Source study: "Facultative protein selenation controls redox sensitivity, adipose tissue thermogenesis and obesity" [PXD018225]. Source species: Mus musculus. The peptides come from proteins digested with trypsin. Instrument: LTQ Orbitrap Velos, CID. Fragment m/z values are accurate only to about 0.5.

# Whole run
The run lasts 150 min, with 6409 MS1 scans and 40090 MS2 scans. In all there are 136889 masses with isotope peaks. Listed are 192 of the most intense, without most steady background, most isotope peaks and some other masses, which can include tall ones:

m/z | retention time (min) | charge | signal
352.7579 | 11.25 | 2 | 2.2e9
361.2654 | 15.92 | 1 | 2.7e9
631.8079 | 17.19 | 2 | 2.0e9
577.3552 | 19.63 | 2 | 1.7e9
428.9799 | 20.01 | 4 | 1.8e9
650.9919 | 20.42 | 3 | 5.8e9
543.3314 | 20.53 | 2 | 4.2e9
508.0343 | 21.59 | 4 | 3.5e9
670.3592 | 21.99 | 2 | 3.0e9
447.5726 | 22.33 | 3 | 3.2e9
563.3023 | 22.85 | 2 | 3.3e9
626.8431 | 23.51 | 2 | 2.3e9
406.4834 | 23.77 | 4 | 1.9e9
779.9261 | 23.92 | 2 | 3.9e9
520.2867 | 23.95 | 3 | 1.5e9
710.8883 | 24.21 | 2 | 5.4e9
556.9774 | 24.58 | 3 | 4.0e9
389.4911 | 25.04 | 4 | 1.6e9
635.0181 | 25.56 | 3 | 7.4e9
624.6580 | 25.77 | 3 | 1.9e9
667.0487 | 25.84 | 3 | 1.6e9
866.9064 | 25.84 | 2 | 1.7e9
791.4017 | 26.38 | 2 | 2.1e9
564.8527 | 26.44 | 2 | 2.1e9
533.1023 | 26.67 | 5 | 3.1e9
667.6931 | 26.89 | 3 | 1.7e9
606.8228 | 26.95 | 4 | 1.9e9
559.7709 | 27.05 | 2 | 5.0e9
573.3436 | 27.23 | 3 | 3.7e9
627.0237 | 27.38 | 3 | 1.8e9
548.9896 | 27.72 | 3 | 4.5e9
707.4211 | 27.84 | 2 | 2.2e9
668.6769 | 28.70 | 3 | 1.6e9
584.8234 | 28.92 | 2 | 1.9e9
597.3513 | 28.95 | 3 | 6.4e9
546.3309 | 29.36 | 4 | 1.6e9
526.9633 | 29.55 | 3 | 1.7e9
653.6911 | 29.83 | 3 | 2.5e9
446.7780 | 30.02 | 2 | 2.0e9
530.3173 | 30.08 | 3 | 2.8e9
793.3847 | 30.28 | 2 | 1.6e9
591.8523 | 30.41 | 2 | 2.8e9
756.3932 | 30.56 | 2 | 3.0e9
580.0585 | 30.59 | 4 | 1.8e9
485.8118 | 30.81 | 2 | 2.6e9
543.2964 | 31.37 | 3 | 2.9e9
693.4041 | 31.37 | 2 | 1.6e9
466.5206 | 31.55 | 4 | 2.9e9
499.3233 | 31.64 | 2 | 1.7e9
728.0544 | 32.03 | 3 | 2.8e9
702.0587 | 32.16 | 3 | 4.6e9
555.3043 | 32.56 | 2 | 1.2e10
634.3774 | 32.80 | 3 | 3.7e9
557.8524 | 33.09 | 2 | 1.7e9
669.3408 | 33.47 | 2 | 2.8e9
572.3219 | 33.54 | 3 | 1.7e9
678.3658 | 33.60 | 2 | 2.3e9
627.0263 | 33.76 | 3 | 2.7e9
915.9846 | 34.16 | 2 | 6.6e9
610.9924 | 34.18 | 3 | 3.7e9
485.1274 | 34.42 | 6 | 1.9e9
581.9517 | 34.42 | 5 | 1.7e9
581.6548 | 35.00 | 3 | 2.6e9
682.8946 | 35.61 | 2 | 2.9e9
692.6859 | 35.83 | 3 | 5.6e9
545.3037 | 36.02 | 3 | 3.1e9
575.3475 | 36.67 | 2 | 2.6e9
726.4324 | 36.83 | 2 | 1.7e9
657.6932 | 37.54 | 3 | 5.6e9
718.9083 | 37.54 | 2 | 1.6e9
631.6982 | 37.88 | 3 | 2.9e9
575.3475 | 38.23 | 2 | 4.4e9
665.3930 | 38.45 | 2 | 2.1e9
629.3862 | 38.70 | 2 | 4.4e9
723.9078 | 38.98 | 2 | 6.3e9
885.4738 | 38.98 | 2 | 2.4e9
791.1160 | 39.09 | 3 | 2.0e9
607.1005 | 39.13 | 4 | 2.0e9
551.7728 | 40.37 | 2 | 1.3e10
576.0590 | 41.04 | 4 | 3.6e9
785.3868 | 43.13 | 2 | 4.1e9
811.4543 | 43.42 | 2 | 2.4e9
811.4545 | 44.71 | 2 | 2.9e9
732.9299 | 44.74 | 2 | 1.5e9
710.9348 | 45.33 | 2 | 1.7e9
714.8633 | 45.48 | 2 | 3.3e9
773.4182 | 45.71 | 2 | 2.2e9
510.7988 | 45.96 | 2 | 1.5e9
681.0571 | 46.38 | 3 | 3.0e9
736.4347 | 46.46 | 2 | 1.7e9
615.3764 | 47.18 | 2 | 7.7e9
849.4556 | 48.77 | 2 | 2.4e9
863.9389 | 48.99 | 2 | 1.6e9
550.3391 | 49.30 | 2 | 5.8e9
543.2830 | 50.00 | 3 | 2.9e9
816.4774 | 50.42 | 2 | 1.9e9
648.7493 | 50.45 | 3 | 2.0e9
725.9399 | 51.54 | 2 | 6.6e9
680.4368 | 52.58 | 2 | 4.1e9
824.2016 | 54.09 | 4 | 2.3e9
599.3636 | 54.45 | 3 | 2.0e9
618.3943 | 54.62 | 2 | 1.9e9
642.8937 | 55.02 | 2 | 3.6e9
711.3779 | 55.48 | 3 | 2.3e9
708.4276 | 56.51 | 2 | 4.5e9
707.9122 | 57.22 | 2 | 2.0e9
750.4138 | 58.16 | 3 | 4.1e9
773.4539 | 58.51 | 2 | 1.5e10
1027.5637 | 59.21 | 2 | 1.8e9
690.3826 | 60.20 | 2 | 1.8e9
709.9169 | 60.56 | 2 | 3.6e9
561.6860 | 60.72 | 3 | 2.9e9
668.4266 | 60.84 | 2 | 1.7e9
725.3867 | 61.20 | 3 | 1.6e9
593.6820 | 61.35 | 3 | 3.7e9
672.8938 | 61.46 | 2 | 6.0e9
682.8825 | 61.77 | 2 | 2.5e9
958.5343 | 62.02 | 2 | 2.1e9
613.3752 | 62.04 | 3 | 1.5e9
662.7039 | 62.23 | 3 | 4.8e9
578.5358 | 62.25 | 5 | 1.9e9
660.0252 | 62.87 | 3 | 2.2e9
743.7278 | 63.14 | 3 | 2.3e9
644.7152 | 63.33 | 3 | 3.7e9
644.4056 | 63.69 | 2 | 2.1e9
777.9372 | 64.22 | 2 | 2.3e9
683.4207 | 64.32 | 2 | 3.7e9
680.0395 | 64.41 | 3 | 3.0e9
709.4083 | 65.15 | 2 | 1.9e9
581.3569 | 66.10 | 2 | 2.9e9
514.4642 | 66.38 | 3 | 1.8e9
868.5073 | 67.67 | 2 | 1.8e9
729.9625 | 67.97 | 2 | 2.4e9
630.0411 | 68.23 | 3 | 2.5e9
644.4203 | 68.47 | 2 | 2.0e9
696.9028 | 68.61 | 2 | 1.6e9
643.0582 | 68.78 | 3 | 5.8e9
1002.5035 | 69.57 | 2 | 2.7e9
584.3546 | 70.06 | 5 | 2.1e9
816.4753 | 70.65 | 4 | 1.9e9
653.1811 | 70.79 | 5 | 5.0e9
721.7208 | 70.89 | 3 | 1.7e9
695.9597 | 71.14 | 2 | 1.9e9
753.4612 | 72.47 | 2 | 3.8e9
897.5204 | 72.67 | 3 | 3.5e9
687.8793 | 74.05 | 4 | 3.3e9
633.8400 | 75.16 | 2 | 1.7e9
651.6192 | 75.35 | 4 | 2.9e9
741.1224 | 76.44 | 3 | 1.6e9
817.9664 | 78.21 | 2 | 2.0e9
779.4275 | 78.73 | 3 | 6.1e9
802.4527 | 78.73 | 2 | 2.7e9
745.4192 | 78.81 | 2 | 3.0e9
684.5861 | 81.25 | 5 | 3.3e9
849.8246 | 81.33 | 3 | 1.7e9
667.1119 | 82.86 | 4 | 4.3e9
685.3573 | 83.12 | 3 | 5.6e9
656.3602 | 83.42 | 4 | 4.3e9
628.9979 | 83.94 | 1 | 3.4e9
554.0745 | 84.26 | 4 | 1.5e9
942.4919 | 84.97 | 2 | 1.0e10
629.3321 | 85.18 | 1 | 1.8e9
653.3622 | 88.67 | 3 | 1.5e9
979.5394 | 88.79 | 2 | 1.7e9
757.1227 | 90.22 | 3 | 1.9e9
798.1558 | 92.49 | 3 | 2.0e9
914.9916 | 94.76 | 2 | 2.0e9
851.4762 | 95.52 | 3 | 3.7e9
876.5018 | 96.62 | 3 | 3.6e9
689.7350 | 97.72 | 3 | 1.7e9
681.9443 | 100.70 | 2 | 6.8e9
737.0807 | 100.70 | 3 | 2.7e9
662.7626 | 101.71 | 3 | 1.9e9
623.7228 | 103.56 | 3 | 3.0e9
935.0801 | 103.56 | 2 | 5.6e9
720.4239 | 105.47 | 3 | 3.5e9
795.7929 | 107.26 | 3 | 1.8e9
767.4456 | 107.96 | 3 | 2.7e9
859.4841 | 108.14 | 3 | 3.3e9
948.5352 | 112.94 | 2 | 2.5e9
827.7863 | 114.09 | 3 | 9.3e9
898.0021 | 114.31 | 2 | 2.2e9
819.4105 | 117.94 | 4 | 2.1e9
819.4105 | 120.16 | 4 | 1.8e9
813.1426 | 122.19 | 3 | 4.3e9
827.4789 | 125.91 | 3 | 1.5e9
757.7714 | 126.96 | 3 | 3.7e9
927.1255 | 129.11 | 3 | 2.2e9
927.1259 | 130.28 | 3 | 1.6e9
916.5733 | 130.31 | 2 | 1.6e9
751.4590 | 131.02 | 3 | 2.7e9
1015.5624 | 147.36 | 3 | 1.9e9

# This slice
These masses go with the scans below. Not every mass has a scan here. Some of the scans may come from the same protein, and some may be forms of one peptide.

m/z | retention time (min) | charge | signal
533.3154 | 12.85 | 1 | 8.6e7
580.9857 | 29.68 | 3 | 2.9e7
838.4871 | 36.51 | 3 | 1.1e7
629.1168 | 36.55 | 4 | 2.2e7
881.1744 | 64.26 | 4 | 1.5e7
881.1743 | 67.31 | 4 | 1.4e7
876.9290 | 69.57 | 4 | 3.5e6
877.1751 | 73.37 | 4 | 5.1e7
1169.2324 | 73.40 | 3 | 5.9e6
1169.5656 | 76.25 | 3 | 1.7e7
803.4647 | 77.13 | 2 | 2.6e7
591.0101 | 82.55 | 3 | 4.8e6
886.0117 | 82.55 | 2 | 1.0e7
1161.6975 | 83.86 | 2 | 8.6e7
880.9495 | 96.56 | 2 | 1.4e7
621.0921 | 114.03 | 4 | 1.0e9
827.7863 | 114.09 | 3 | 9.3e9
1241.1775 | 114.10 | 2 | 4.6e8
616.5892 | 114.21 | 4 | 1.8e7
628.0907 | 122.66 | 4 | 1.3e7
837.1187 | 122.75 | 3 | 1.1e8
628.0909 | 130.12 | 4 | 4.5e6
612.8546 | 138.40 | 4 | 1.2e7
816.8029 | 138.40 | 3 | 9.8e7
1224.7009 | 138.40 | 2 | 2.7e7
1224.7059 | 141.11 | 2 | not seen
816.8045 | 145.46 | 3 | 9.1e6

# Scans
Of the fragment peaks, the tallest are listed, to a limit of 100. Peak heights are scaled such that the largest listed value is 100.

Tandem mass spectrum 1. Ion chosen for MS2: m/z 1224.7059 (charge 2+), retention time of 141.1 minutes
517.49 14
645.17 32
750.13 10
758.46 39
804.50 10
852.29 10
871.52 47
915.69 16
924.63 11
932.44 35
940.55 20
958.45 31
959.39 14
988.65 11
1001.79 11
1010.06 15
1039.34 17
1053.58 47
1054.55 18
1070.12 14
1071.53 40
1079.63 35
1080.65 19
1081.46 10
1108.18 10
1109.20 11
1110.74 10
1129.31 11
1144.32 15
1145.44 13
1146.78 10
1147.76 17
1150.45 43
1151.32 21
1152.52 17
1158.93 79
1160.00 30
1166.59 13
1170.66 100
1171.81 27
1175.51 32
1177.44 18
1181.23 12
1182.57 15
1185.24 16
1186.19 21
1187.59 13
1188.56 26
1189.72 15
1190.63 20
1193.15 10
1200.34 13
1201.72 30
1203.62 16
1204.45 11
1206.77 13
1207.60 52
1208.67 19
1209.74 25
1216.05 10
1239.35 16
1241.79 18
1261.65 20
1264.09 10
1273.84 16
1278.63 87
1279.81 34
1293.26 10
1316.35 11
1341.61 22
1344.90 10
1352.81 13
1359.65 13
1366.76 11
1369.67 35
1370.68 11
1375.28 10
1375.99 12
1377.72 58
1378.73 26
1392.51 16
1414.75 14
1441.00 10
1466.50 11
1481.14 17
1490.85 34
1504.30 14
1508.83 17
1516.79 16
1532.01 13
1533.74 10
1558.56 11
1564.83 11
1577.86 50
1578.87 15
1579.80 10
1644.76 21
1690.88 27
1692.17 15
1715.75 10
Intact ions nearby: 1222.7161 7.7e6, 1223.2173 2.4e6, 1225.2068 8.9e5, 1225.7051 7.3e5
Interpretation: [TMT6plex]-ASEQILSLVAQFQNNSK[TMT6plex]L, 0.99
What each peak is: 645.17: b4; 758.46: b5; 804.50: y5; 871.52: b6; 932.44: y6; 940.55: b7-H2O; 958.45: b7; 959.39: b7 13C; 1053.58: b8-H2O; 1071.53: b8; 1079.63: y7; 1080.65: y7 13C; 1170.66: b9; 1171.81: b9 13C; 1207.60: y8; 1208.67: y8 13C; 1241.79: b10; 1261.65: y9-NH3; 1278.63: y9; 1279.81: y9 13C; 1359.65: y10-H2O; 1369.67: b11; 1370.68: b11 13C; 1377.72: y10; 1378.73: y10 13C; 1490.85: y11; 1516.79: b12; 1577.86: y12; 1578.87: y12 13C; 1644.76: b13; 1690.88: y13

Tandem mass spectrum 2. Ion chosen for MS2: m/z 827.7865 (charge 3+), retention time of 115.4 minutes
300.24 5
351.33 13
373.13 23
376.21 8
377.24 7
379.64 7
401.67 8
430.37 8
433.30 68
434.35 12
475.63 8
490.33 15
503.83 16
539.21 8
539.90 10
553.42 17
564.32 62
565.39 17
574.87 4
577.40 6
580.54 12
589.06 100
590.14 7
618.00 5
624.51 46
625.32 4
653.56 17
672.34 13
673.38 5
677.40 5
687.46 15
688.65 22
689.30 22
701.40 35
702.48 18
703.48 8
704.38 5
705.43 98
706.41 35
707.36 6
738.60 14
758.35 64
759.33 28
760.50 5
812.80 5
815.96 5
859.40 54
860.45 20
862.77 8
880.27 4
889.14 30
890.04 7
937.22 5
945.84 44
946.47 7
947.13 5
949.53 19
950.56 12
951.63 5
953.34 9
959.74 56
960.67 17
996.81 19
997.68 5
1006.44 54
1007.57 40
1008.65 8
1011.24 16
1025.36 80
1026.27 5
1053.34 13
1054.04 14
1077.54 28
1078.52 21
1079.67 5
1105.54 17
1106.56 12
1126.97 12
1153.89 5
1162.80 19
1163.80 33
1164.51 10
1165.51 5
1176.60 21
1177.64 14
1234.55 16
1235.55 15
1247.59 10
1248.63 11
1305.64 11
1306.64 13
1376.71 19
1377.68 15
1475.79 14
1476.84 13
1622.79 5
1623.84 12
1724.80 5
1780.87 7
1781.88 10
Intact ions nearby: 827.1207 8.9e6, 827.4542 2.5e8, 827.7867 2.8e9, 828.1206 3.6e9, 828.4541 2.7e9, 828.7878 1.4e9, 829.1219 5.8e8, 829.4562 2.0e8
Interpretation: [TMT6plex]-FLSQPFQVAEVFTGHMGK[TMT6plex], 0.99
What each peak is: 351.33: y4^2; 376.21: y1; 377.24: b1; 379.64: y5^2; 401.67: b5^2; 430.37: y6^2; 433.30: y2; 434.35: y2 13C; 490.33: b2; 503.83: y7^2; 539.21: b7^2; 553.42: y8^2; 564.32: y3; 565.39: y3 13C; 577.40: b3; 618.00: y9^2; 624.51: b9^2; 653.56: y10^2; 677.40: a4; 689.30: b10^2; 701.40: y4; 702.48: y4 13C; 705.43: b4; 706.41: b4 13C; 738.60: b11^2; 758.35: y5; 759.33: y5 13C; 859.40: y6; 860.45: y6 13C; 862.77: b13^2; 889.14: y14^2; 949.53: b6; 950.56: b6 13C; 953.34: y15^2; 959.74: b15^2; 996.81: y16^2; 1006.44: y7; 1007.57: y7 13C; 1025.36: b16^2; 1053.34: y17^2 or b17^2; 1077.54: b7; 1078.52: b7 13C; 1105.54: y8; 1106.56: y8 13C; 1176.60: b8; 1177.64: b8 13C; 1234.55: y9; 1235.55: y9 13C; 1247.59: b9; 1305.64: y10; 1376.71: b10; 1377.68: b10 13C; 1475.79: b11; 1476.84: b11 13C; 1622.79: b12; 1780.87: b14

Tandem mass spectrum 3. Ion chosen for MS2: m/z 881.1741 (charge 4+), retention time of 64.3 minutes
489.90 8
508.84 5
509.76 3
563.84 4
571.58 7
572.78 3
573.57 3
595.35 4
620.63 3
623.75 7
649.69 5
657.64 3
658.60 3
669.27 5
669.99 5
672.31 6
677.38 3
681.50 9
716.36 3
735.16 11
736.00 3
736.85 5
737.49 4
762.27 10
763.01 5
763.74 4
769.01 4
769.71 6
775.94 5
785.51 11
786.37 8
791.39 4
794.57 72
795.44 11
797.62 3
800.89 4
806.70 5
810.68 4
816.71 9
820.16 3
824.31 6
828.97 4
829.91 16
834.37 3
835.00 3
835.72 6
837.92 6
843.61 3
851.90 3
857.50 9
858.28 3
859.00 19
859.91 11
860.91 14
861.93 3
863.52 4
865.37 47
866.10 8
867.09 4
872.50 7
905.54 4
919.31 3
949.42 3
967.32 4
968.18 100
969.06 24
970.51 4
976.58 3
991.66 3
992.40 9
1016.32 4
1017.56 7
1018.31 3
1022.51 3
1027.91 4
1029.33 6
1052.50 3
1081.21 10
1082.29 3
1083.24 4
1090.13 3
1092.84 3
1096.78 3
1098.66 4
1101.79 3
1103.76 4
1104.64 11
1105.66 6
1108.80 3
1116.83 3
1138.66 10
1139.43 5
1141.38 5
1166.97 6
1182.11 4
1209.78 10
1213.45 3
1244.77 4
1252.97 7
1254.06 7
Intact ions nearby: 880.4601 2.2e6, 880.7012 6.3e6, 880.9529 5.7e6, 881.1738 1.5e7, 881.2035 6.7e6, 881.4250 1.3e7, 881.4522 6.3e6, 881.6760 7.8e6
Interpretation: [TMT6plex]-YK[TMT6plex]VEYPVMYSTDPEN[Deamidated]GHM[Oxidation]FNC[Nethylmaleimide]IQR, 0.98
What each peak is: 681.50: y10^2; 735.16: b8^2; 762.27: y18^3; 785.51: y12-H2O^2; 794.57: y12^2 or y19^3; 816.71: b9^2; 968.18: b12^2; 1052.50: y7; 1081.21: b14^2; 1138.66: b15^2

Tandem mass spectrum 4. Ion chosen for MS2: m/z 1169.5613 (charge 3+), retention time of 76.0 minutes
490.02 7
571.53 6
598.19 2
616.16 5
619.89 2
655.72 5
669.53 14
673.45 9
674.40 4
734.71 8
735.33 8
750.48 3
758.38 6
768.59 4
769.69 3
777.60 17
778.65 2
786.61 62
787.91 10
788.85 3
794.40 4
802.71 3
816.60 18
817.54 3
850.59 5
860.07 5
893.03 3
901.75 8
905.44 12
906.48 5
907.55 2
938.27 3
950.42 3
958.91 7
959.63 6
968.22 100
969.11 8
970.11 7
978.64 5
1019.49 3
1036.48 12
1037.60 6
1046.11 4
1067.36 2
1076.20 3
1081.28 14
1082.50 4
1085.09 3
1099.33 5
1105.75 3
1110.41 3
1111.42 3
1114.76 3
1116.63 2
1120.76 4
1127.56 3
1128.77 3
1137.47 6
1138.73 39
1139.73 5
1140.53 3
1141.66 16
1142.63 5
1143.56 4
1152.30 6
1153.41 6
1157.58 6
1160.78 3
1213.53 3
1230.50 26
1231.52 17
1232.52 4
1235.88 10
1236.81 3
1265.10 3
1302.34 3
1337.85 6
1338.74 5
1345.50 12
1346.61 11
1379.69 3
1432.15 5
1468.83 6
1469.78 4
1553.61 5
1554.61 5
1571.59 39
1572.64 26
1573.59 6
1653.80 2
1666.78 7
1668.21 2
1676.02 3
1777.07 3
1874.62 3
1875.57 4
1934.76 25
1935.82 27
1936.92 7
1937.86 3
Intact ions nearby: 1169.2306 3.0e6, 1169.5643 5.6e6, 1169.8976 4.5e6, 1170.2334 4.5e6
Interpretation: [TMT6plex]-YK[TMT6plex]VEYPVMYSTDPEN[Deamidated]GHMFNC[Nethylmaleimide]IQR picked at isotope +1, 0.90
What each peak is: 669.53: b7^2; 673.45: y10^2; 734.71: b8^2; 750.48: b2; 758.38: y5; 777.60: y12-H2O^2 or y12-NH3^2; 786.61: y12^2; 816.60: b9^2; 905.44: y6; 906.48: y6 13C; 968.22: b12^2; 978.64: b4; 1036.48: y7; 1037.60: y7 13C; 1081.28: b14^2; 1085.09: y17^2; 1138.73: b15^2; 1141.66: b5; 1142.63: b5 13C; 1230.50: y9; 1231.52: y9 13C; 1235.88: b17^2; 1337.85: b7; 1338.74: b7 13C; 1345.50: y10; 1346.61: y10 13C; 1468.83: b8; 1469.78: b8 13C; 1553.61: y12-H2O; 1554.61: y12-NH3; 1571.59: y12; 1572.64: y12 13C

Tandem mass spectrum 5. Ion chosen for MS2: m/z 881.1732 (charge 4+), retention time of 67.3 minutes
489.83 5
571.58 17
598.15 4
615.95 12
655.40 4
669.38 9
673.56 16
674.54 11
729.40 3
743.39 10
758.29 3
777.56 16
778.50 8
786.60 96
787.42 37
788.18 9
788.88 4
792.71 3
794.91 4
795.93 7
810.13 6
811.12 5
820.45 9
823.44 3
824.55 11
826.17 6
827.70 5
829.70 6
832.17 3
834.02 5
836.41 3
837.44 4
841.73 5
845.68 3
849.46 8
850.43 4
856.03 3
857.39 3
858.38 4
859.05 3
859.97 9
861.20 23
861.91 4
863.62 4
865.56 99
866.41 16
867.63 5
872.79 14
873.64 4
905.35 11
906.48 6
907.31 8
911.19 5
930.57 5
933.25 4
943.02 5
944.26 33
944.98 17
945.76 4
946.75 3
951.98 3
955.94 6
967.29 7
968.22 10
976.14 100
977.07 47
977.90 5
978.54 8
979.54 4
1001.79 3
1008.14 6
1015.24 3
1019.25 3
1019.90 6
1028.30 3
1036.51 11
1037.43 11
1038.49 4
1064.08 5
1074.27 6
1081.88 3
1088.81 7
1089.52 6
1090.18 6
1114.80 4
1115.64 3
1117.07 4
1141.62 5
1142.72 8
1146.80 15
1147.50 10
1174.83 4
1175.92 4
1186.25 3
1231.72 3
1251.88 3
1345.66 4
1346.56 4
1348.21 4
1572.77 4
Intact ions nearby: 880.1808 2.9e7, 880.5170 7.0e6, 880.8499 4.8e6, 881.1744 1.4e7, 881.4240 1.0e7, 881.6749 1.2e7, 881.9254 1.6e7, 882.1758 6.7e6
Interpretation: [TMT6plex]-YK[TMT6plex]VEYPVM[Oxidation]YSTDPEN[Deamidated]GHMFNC[Nethylmaleimide]IQR, 0.90
What each peak is: 571.58: b5^2; 615.95: y9^2; 669.38: b7^2; 673.56: y10^2; 743.39: b8^2; 758.29: y5; 777.56: y12-H2O^2; 786.60: y12^2; 824.55: b9^2; 849.46: b3; 850.43: b3 13C; 905.35: y6; 906.48: y6 13C; 976.14: b12^2; 978.54: b4; 979.54: b4 13C; 1036.51: y7; 1141.62: b5; 1146.80: b15^2; 1345.66: y10; 1346.56: y10 13C

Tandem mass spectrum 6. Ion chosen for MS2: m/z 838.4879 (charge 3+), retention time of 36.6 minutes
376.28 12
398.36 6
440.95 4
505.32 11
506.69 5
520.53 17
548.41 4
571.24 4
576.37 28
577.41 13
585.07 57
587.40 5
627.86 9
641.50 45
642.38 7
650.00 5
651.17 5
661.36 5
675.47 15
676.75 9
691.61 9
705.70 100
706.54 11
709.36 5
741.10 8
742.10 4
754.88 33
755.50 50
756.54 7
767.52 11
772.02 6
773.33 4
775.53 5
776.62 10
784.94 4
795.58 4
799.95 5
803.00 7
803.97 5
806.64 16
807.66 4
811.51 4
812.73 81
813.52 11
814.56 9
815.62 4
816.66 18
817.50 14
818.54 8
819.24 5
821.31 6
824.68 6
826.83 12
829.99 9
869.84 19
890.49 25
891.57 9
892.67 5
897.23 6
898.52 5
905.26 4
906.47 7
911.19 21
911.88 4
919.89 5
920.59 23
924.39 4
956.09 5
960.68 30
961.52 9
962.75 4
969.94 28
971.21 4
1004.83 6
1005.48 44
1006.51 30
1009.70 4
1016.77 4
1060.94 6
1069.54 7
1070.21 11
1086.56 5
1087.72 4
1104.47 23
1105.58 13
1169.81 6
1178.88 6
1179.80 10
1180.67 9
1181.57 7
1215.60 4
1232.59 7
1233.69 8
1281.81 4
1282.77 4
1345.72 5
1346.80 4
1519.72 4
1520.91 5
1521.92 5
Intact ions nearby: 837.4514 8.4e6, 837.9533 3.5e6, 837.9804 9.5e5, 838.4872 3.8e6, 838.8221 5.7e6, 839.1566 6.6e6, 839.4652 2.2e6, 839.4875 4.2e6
Interpretation: [TMT6plex]-K[TMT6plex]AHLMEIQVN[Deamidated]GGTVAEK[TMT6plex], 0.99
What each peak is: 376.28: y1; 505.32: y2; 520.53: b5^2; 576.37: y3; 577.41: y3 13C; 585.07: b6^2; 587.40: b1; 641.50: b7^2; 675.47: y4; 705.70: b8^2; 754.88: b9^2; 767.52: a3; 795.58: b3; 812.73: b10^2; 869.84: b12^2; 890.49: y7; 911.19: b13-H2O^2; 960.68: b14-H2O^2; 969.94: b14^2; 1005.48: y8; 1006.51: y8 13C; 1069.54: b16^2; 1086.56: y9-H2O; 1087.72: y9-H2O 13C; 1104.47: y9; 1105.58: y9 13C; 1232.59: y10; 1281.81: b7; 1282.77: b7 13C; 1345.72: y11; 1346.80: y11 13C

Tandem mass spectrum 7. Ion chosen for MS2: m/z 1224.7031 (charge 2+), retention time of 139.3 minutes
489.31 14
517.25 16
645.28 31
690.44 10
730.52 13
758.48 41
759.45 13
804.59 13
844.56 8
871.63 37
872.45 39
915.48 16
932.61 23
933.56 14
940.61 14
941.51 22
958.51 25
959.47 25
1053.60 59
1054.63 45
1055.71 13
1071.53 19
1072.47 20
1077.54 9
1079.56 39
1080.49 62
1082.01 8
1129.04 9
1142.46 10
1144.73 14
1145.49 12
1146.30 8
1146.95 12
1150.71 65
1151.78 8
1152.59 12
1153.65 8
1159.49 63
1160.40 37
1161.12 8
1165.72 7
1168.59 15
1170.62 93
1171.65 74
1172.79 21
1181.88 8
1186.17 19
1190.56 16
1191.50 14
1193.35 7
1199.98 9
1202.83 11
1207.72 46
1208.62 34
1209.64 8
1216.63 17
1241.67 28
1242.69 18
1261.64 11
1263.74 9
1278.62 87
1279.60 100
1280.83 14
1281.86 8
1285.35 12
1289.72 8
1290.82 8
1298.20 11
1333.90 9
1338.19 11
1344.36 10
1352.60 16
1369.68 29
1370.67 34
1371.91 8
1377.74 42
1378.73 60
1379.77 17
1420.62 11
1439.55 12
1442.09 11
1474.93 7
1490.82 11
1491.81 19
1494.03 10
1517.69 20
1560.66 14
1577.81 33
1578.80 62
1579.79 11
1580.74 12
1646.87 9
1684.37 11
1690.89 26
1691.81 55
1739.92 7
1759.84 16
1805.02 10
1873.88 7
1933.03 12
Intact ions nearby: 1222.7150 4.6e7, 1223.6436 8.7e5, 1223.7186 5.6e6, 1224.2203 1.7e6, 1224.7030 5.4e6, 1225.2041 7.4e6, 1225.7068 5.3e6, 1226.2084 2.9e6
Same precursor as scan 1, but 2 min earlier. Recurring here: that scan's y6, y7, y8, y9, y10, y11, y12 and y13.
Interpretation: [TMT6plex]-ASEQILSLVAQFQNNSK[TMT6plex]L, 0.99
What each peak is: 489.31: y2; 517.25: b3; 645.28: b4; 690.44: y4; 758.48: b5; 759.45: b5 13C; 871.63: b6; 915.48: y6-NH3; 932.61: y6; 933.56: y6 13C; 941.51: b7-NH3; 958.51: b7; 1053.60: b8-H2O; 1054.63: b8-H2O 13C; 1071.53: b8; 1079.56: y7; 1152.59: b9-H2O; 1170.62: b9; 1171.65: b9 13C; 1190.56: y8-NH3; 1191.50: y8-NH3 13C; 1207.72: y8; 1208.62: y8 13C; 1241.67: b10; 1242.69: b10 13C; 1261.64: y9-NH3; 1278.62: y9; 1369.68: b11; 1377.74: y10; 1490.82: y11; 1577.81: y12; 1690.89: y13

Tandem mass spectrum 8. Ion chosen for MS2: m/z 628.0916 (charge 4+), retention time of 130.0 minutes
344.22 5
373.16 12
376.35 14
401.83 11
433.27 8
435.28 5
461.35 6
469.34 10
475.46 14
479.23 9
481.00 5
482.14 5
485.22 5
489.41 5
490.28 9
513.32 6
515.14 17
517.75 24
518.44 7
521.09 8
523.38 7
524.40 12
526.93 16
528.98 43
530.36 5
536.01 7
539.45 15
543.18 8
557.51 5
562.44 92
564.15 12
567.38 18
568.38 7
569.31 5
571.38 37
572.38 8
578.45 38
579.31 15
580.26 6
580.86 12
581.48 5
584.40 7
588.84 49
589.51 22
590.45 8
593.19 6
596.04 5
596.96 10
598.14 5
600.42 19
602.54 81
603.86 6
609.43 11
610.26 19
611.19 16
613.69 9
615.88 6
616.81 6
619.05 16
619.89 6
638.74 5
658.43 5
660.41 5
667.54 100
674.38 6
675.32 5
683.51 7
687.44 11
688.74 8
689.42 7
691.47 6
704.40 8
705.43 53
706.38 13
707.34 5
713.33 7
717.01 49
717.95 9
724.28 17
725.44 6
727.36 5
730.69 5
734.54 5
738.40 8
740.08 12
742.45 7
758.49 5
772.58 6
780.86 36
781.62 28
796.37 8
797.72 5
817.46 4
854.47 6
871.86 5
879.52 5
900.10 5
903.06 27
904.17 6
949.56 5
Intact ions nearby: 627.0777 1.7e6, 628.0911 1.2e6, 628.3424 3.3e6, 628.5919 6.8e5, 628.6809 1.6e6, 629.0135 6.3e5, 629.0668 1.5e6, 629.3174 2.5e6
Compared with scan 2, this peptide measures about 28.00 Da heavier. The peaks in common include scan 2's b2, b4, b6, y1, y2 and y5. Moved by the same mass, divided by the ion's charge: scan 2's y7^2 to 517.75, y8^2 to 567.38, y10^2 to 667.54, y14^2 to 903.06.
Interpretation: [TMT6plex]-FLSQPFQVAEVFT[Formyl]GHMGK[TMT6plex], 0.85
What each peak is: 376.35: y1; 433.27: y2; 490.28: b2; 517.75: y7^2; 564.15: y3 or y13-H2O^3; 567.38: y8^2; 602.54: y14^3; 667.54: y10^2; 687.44: b4-H2O; 705.43: b4; 706.38: b4 13C; 717.01: y11^2; 758.49: y5; 780.86: y12^2; 903.06: y14^2; 949.56: b6

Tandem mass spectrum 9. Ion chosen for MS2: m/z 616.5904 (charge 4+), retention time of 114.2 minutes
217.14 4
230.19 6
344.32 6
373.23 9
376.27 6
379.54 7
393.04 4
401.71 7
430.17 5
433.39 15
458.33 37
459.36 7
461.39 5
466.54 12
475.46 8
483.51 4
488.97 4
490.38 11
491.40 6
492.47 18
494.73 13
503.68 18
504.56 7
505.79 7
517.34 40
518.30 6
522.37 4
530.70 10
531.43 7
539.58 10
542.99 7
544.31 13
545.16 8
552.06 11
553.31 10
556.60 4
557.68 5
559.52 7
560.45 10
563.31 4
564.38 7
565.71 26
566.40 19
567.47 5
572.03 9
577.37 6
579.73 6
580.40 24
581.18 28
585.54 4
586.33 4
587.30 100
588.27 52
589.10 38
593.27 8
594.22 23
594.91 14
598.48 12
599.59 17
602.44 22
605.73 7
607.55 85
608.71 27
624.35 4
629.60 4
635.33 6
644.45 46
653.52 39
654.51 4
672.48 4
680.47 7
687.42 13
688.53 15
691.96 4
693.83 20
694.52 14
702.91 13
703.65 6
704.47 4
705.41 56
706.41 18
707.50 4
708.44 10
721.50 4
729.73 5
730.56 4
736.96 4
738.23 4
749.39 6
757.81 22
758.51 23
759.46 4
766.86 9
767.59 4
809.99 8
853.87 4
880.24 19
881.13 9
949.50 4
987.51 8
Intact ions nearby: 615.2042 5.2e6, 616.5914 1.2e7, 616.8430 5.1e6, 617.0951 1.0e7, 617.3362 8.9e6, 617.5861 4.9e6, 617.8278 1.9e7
Interpretation: unknown

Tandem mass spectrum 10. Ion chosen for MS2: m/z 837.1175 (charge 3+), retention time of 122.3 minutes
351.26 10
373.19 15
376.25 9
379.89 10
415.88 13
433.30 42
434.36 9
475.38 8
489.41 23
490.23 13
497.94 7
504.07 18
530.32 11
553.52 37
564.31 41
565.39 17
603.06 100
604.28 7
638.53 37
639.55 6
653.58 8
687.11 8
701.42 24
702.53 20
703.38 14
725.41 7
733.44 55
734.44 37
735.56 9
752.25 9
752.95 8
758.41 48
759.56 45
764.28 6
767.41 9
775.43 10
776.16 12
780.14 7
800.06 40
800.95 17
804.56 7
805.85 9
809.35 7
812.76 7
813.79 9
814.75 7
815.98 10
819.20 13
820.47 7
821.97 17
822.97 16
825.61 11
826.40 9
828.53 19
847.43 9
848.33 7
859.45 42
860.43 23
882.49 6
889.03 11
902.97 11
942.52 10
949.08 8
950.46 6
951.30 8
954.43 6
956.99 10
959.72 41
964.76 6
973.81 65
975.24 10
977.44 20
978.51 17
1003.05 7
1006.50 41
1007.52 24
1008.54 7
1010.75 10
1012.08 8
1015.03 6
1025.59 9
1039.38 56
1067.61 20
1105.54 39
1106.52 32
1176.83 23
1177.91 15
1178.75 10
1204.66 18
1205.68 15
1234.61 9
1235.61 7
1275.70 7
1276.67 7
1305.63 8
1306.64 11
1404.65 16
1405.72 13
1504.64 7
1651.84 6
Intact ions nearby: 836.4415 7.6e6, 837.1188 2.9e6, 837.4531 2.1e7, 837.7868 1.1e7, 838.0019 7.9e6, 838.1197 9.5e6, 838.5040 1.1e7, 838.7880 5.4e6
Same neutral mass as scan 8, in a different charge state, but 8 min earlier. A modification may sit on another residue here, which would move the fragments between the two sites. Recurring here: scan 8's y1, y2 and y5.
Interpretation: [TMT6plex]-FLS[Formyl]QPFQVAEVFTGHMGK[TMT6plex], 0.85
What each peak is: 351.26: y4^2; 376.25: y1; 379.89: y5^2; 415.88: b5^2; 433.30: y2; 434.36: y2 13C; 489.41: b6^2; 553.52: y8^2 or b7^2; 564.31: y3; 565.39: y3 13C; 603.06: b8^2; 638.53: b9^2; 653.58: y10^2; 701.42: y4; 733.44: b4; 752.25: b11^2; 758.41: y5; 859.45: y6; 860.43: y6 13C; 889.03: y14^2; 973.81: b15^2; 977.44: b6; 1006.50: y7; 1007.52: y7 13C; 1010.75: y16^2; 1039.38: b16^2; 1105.54: y8 or b7; 1204.66: b8; 1205.68: b8 13C; 1234.61: y9; 1235.61: y9 13C; 1275.70: b9; 1276.67: b9 13C; 1305.63: y10; 1404.65: y11 or b10

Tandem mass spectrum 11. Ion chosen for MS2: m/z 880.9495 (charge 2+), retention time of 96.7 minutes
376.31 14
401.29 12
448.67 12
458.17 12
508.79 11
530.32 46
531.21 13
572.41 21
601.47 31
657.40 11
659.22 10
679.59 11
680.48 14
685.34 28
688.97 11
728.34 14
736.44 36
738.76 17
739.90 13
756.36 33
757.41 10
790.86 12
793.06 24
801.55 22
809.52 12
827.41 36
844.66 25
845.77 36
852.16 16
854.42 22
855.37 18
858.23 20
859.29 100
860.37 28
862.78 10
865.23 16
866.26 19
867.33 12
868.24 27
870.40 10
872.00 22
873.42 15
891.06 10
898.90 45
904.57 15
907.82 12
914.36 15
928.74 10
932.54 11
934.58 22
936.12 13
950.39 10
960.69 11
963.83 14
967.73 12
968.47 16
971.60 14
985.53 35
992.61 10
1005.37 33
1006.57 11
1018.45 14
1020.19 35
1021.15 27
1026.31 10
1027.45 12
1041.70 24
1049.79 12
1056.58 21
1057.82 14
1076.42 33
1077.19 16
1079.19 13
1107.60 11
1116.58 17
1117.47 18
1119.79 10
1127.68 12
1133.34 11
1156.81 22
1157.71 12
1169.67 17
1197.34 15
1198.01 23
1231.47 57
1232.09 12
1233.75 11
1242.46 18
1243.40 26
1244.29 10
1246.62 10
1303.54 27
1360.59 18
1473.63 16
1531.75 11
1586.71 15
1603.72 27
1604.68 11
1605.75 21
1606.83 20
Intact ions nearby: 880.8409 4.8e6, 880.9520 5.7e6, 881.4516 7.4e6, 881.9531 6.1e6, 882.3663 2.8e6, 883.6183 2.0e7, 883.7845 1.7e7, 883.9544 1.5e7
Interpretation: [TMT6plex]-C[Nethylmaleimide]GGLAASAMDELLR, 0.99
What each peak is: 401.29: y3; 458.17: b1; 530.32: y4; 531.21: y4 13C; 572.41: b3; 657.40: a4; 685.34: b4; 728.34: a5; 756.36: b5; 757.41: b5 13C; 809.52: b6-H2O; 827.41: b6; 872.00: precursor-H2O^2; 914.36: b7; 934.58: y8; 985.53: b8; 1005.37: y9; 1076.42: y10; 1116.58: b9; 1231.47: b10; 1246.62: y12; 1303.54: y13; 1360.59: b11; 1473.63: b12; 1586.71: b13

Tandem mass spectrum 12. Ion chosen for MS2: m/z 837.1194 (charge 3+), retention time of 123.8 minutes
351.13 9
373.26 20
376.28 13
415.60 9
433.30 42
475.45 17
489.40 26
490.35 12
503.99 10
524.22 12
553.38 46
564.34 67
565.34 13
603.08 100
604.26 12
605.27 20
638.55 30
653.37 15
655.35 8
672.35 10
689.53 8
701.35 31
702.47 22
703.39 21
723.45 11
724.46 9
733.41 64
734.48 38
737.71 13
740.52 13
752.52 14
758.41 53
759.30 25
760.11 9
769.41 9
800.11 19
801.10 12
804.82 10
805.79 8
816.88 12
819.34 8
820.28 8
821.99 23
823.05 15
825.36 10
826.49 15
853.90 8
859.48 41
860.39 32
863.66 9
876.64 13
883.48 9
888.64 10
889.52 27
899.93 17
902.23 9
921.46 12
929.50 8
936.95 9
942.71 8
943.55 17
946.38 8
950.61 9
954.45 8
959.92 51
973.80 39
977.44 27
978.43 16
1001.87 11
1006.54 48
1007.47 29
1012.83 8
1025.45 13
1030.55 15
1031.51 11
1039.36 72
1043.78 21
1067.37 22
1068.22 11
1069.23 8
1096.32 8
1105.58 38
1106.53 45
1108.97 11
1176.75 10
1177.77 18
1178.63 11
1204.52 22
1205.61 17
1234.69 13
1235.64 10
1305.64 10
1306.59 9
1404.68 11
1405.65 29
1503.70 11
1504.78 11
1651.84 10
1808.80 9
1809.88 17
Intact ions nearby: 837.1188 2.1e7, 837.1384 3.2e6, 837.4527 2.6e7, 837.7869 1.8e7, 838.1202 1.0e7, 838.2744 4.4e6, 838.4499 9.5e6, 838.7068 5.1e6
The same neutral mass as scan 8, in a different charge state, but 6 min earlier. A modification may sit on another residue here, which would move the fragments between the two sites. Recurring here: that scan's y1, y2 and y5.
Interpretation: [TMT6plex]-FLS[Formyl]QPFQVAEVFTGHMGK[TMT6plex], 0.90
What each peak is: 376.28: y1; 433.30: y2; 503.99: y7^2; 553.38: y8^2 or b7^2; 564.34: y3; 565.34: y3 13C; 603.08: b8^2; 605.27: b3; 638.55: b9^2; 653.37: y10^2; 701.35: y4; 733.41: b4; 734.48: b4 13C; 752.52: b11^2; 758.41: y5; 759.30: y5 13C; 859.48: y6; 876.64: b13^2; 973.80: b15^2; 977.44: b6; 978.43: b6 13C; 1006.54: y7; 1007.47: y7 13C; 1039.36: b16^2; 1067.37: y17^2 or b17^2; 1105.58: y8 or b7; 1234.69: y9; 1235.64: y9 13C; 1305.64: y10; 1306.59: y10 13C; 1404.68: y11 or b10

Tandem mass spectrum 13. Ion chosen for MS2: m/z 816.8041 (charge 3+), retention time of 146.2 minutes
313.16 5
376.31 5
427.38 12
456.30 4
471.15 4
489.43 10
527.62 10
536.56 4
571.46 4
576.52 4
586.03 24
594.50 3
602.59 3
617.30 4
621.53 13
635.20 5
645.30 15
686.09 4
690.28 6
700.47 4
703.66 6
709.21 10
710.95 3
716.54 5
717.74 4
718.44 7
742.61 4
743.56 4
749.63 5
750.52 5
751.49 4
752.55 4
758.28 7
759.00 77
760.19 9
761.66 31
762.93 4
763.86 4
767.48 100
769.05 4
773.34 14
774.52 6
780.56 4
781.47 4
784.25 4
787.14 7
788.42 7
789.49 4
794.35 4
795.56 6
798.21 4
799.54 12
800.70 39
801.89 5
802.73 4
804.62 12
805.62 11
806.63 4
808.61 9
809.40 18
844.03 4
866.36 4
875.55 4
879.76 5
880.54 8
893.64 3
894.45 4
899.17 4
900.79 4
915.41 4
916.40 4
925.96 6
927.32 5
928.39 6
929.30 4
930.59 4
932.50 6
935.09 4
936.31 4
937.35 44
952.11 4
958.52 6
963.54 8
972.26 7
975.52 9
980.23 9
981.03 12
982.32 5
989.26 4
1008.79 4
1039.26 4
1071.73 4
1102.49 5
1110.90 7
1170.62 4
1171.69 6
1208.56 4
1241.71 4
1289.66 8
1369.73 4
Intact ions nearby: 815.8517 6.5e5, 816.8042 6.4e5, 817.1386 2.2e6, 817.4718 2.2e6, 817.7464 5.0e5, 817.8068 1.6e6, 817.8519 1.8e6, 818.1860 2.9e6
The same neutral mass as scan 7, in a different charge state, but 7 min later. Recurring here: scan 7's b4, b7, b8, b9, b10, b11, y2 and y6.
Interpretation: [TMT6plex]-ASEQILSLVAQFQNNSK[TMT6plex]L, 0.90
What each peak is: 489.43: y2; 576.52: y3; 586.03: b9^2; 621.53: b10^2; 645.30: b4; 759.00: b12^2; 804.62: y5; 932.50: y6; 937.35: b15^2; 958.52: b7; 1071.73: b8; 1170.62: b9; 1241.71: b10; 1369.73: b11

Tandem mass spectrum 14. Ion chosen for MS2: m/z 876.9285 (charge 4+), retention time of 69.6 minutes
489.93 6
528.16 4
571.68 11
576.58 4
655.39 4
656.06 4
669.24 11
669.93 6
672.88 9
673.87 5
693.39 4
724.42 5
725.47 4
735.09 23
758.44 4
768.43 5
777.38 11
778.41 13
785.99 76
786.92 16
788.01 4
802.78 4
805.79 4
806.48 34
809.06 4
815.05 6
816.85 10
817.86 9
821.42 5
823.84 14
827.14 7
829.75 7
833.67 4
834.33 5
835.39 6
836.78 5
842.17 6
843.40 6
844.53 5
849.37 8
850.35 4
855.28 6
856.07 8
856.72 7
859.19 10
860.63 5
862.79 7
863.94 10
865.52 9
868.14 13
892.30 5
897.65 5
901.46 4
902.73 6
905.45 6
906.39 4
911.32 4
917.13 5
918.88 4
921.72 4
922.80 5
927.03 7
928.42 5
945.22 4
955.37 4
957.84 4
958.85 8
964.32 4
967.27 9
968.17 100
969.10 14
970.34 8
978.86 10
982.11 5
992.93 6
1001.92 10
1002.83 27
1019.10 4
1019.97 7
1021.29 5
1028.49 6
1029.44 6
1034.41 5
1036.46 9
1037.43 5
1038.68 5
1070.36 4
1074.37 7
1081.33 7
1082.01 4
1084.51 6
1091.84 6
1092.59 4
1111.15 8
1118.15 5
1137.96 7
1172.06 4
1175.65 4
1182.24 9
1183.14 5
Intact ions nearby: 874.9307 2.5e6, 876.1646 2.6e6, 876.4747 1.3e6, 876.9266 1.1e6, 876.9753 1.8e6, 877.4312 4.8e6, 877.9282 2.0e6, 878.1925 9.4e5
Against scan 5, the neutral mass is about 16.98 Da lighter. Shared peaks include scan 5's b3, b5^2, y5, y6 and y7. Moved by the same mass, divided by the ion's charge: scan 5's b8^2 to 735.09.
Interpretation: [TMT6plex]-YK[TMT6plex]VEYPVMYSTDPENGHMFNC[Nethylmaleimide]IQR, 0.99
What each peak is: 571.68: b5^2; 672.88: y10^2; 735.09: b8^2; 758.44: y5; 785.99: y12^2; 816.85: b9^2; 823.84: b17^3; 849.37: b3; 850.35: b3 13C; 905.45: y6; 906.39: y6 13C; 968.17: b12^2; 1036.46: y7; 1037.43: y7 13C

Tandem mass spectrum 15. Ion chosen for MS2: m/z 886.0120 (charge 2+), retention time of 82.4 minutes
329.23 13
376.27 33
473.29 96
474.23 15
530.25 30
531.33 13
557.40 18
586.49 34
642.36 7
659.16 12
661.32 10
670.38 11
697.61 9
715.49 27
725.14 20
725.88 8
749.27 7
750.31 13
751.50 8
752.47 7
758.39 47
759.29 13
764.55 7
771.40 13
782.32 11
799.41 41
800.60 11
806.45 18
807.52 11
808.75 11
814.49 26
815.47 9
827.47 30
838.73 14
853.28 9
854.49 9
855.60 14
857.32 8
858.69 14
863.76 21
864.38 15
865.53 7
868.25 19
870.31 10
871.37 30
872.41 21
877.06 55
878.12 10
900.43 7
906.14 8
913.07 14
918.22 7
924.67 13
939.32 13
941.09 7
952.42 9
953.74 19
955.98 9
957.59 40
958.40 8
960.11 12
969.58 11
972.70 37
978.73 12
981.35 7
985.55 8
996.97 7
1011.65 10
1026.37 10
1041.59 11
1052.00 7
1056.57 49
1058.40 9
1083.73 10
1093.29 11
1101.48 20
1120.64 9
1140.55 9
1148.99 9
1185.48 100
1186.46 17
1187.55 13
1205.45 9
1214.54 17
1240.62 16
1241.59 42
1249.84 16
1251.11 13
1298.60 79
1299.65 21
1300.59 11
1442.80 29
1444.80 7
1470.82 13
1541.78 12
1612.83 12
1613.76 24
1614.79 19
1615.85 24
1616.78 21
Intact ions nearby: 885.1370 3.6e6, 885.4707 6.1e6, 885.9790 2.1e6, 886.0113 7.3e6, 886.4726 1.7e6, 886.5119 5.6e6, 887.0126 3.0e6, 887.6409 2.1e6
Interpretation: [TMT6plex]-VC[Nethylmaleimide]LESAVELPK[TMT6plex], 0.99
What each peak is: 329.23: b1; 376.27: y1; 473.29: y2; 474.23: y2 13C; 557.40: b2; 586.49: y3; 642.36: a3; 670.38: b3; 715.49: y4; 771.40: a4; 799.41: b4; 800.60: b4 13C; 814.49: y5; 815.47: y5 13C; 877.06: precursor-H2O^2; 957.59: b6; 958.40: b6 13C; 972.70: y7; 1056.57: b7; 1185.48: b8; 1186.46: b8 13C; 1298.60: b9; 1299.65: b9 13C; 1442.80: y10

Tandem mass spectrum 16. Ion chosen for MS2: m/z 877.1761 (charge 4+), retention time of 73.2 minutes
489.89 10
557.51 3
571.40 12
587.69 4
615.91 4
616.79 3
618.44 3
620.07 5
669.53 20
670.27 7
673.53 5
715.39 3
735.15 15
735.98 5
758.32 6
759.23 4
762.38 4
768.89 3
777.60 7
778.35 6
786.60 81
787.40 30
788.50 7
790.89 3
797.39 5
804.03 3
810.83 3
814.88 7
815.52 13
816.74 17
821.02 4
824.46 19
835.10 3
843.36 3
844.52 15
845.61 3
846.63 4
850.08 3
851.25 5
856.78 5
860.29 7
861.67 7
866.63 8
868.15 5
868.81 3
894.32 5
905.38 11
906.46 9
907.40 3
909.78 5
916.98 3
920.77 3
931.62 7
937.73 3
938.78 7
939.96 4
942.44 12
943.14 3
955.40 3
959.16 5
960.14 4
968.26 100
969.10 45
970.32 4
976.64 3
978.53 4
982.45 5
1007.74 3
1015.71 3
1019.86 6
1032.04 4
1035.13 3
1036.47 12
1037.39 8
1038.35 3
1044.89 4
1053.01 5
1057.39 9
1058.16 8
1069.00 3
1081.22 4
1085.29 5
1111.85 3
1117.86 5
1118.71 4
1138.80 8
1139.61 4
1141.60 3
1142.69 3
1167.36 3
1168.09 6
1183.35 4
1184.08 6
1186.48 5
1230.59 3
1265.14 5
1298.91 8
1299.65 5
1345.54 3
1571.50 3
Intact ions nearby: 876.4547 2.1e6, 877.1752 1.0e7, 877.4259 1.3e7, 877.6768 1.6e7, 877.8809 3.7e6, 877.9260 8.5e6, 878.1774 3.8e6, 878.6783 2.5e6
Relative to scan 14, the neutral mass is about 0.99 Da heavier. Recurring here: that scan's b5^2, b8^2, b9^2, b12^2, y5, y6 and y7.
Interpretation: [TMT6plex]-YK[TMT6plex]VEYPVMYSTDPEN[Deamidated]GHMFNC[Nethylmaleimide]IQR, 0.95
What each peak is: 489.89: b4^2; 571.40: b5^2; 669.53: b7^2; 735.15: b8^2; 758.32: y5; 786.60: y12^2; 816.74: b9^2; 824.46: b17^3; 905.38: y6; 968.26: b12^2; 978.53: b4; 1036.47: y7; 1037.39: y7 13C; 1141.60: b5; 1142.69: b5 13C; 1230.59: y9; 1345.54: y10

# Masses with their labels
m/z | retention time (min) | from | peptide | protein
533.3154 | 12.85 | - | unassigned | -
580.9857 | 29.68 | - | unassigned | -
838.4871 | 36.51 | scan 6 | [TMT6plex]-K[TMT6plex]AHLMEIQVN[Deamidated]GGTVAEK[TMT6plex] | Rpl3
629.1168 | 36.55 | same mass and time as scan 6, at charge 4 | [TMT6plex]-K[TMT6plex]AHLMEIQVN[Deamidated]GGTVAEK[TMT6plex] | Rpl3
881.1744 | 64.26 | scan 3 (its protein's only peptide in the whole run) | [TMT6plex]-YK[TMT6plex]VEYPVMYSTDPEN[Deamidated]GHM[Oxidation]FNC[Nethylmaleimide]IQR | Mgst3 (rests on one peptide)
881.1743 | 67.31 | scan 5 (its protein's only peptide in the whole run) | [TMT6plex]-YK[TMT6plex]VEYPVM[Oxidation]YSTDPEN[Deamidated]GHMFNC[Nethylmaleimide]IQR | Mgst3 (rests on one peptide)
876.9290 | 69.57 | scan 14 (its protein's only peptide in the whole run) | [TMT6plex]-YK[TMT6plex]VEYPVMYSTDPENGHMFNC[Nethylmaleimide]IQR | Mgst3 (rests on one peptide)
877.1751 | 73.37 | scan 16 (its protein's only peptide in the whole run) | [TMT6plex]-YK[TMT6plex]VEYPVMYSTDPEN[Deamidated]GHMFNC[Nethylmaleimide]IQR | Mgst3 (rests on one peptide)
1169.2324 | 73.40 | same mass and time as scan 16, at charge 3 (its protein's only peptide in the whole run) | [TMT6plex]-YK[TMT6plex]VEYPVMYSTDPEN[Deamidated]GHMFNC[Nethylmaleimide]IQR | Mgst3 (rests on one peptide)
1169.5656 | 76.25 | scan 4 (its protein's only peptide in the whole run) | [TMT6plex]-YK[TMT6plex]VEYPVMYSTDPEN[Deamidated]GHMFNC[Nethylmaleimide]IQR picked at isotope +1 | Mgst3 (rests on one peptide)
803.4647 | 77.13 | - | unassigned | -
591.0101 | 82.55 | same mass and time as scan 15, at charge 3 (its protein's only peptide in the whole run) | [TMT6plex]-VC[Nethylmaleimide]LESAVELPK[TMT6plex] | Brcc3 (rests on one peptide)
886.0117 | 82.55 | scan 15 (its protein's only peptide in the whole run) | [TMT6plex]-VC[Nethylmaleimide]LESAVELPK[TMT6plex] | Brcc3 (rests on one peptide)
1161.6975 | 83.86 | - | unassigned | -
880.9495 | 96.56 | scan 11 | [TMT6plex]-C[Nethylmaleimide]GGLAASAMDELLR | Mlycd
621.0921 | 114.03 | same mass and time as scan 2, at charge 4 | [TMT6plex]-FLSQPFQVAEVFTGHMGK[TMT6plex] | Atp5f1b
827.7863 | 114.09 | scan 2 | [TMT6plex]-FLSQPFQVAEVFTGHMGK[TMT6plex] | Atp5f1b
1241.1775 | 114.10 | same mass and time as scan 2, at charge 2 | [TMT6plex]-FLSQPFQVAEVFTGHMGK[TMT6plex] | Atp5f1b
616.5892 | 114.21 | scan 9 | unassigned | -
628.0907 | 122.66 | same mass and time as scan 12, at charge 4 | [TMT6plex]-FLS[Formyl]QPFQVAEVFTGHMGK[TMT6plex] | Atp5f1b
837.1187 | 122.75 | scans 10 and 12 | [TMT6plex]-FLS[Formyl]QPFQVAEVFTGHMGK[TMT6plex] | Atp5f1b
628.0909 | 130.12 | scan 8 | [TMT6plex]-FLSQPFQVAEVFT[Formyl]GHMGK[TMT6plex] | Atp5f1b
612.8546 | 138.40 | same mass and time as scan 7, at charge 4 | [TMT6plex]-ASEQILSLVAQFQNNSK[TMT6plex]L | Mlycd
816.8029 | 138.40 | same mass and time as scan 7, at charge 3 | [TMT6plex]-ASEQILSLVAQFQNNSK[TMT6plex]L | Mlycd
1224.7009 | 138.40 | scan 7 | [TMT6plex]-ASEQILSLVAQFQNNSK[TMT6plex]L | Mlycd
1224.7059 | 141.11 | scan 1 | [TMT6plex]-ASEQILSLVAQFQNNSK[TMT6plex]L | Mlycd
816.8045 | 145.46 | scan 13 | [TMT6plex]-ASEQILSLVAQFQNNSK[TMT6plex]L | Mlycd

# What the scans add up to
- Scans 1, 7, 11 and 13: 2 peptides of Malonyl-CoA decarboxylase, mitochondrial (Mlycd, Q99J39). These scans cover residues 31-44 and 475-492 of its 492 residues.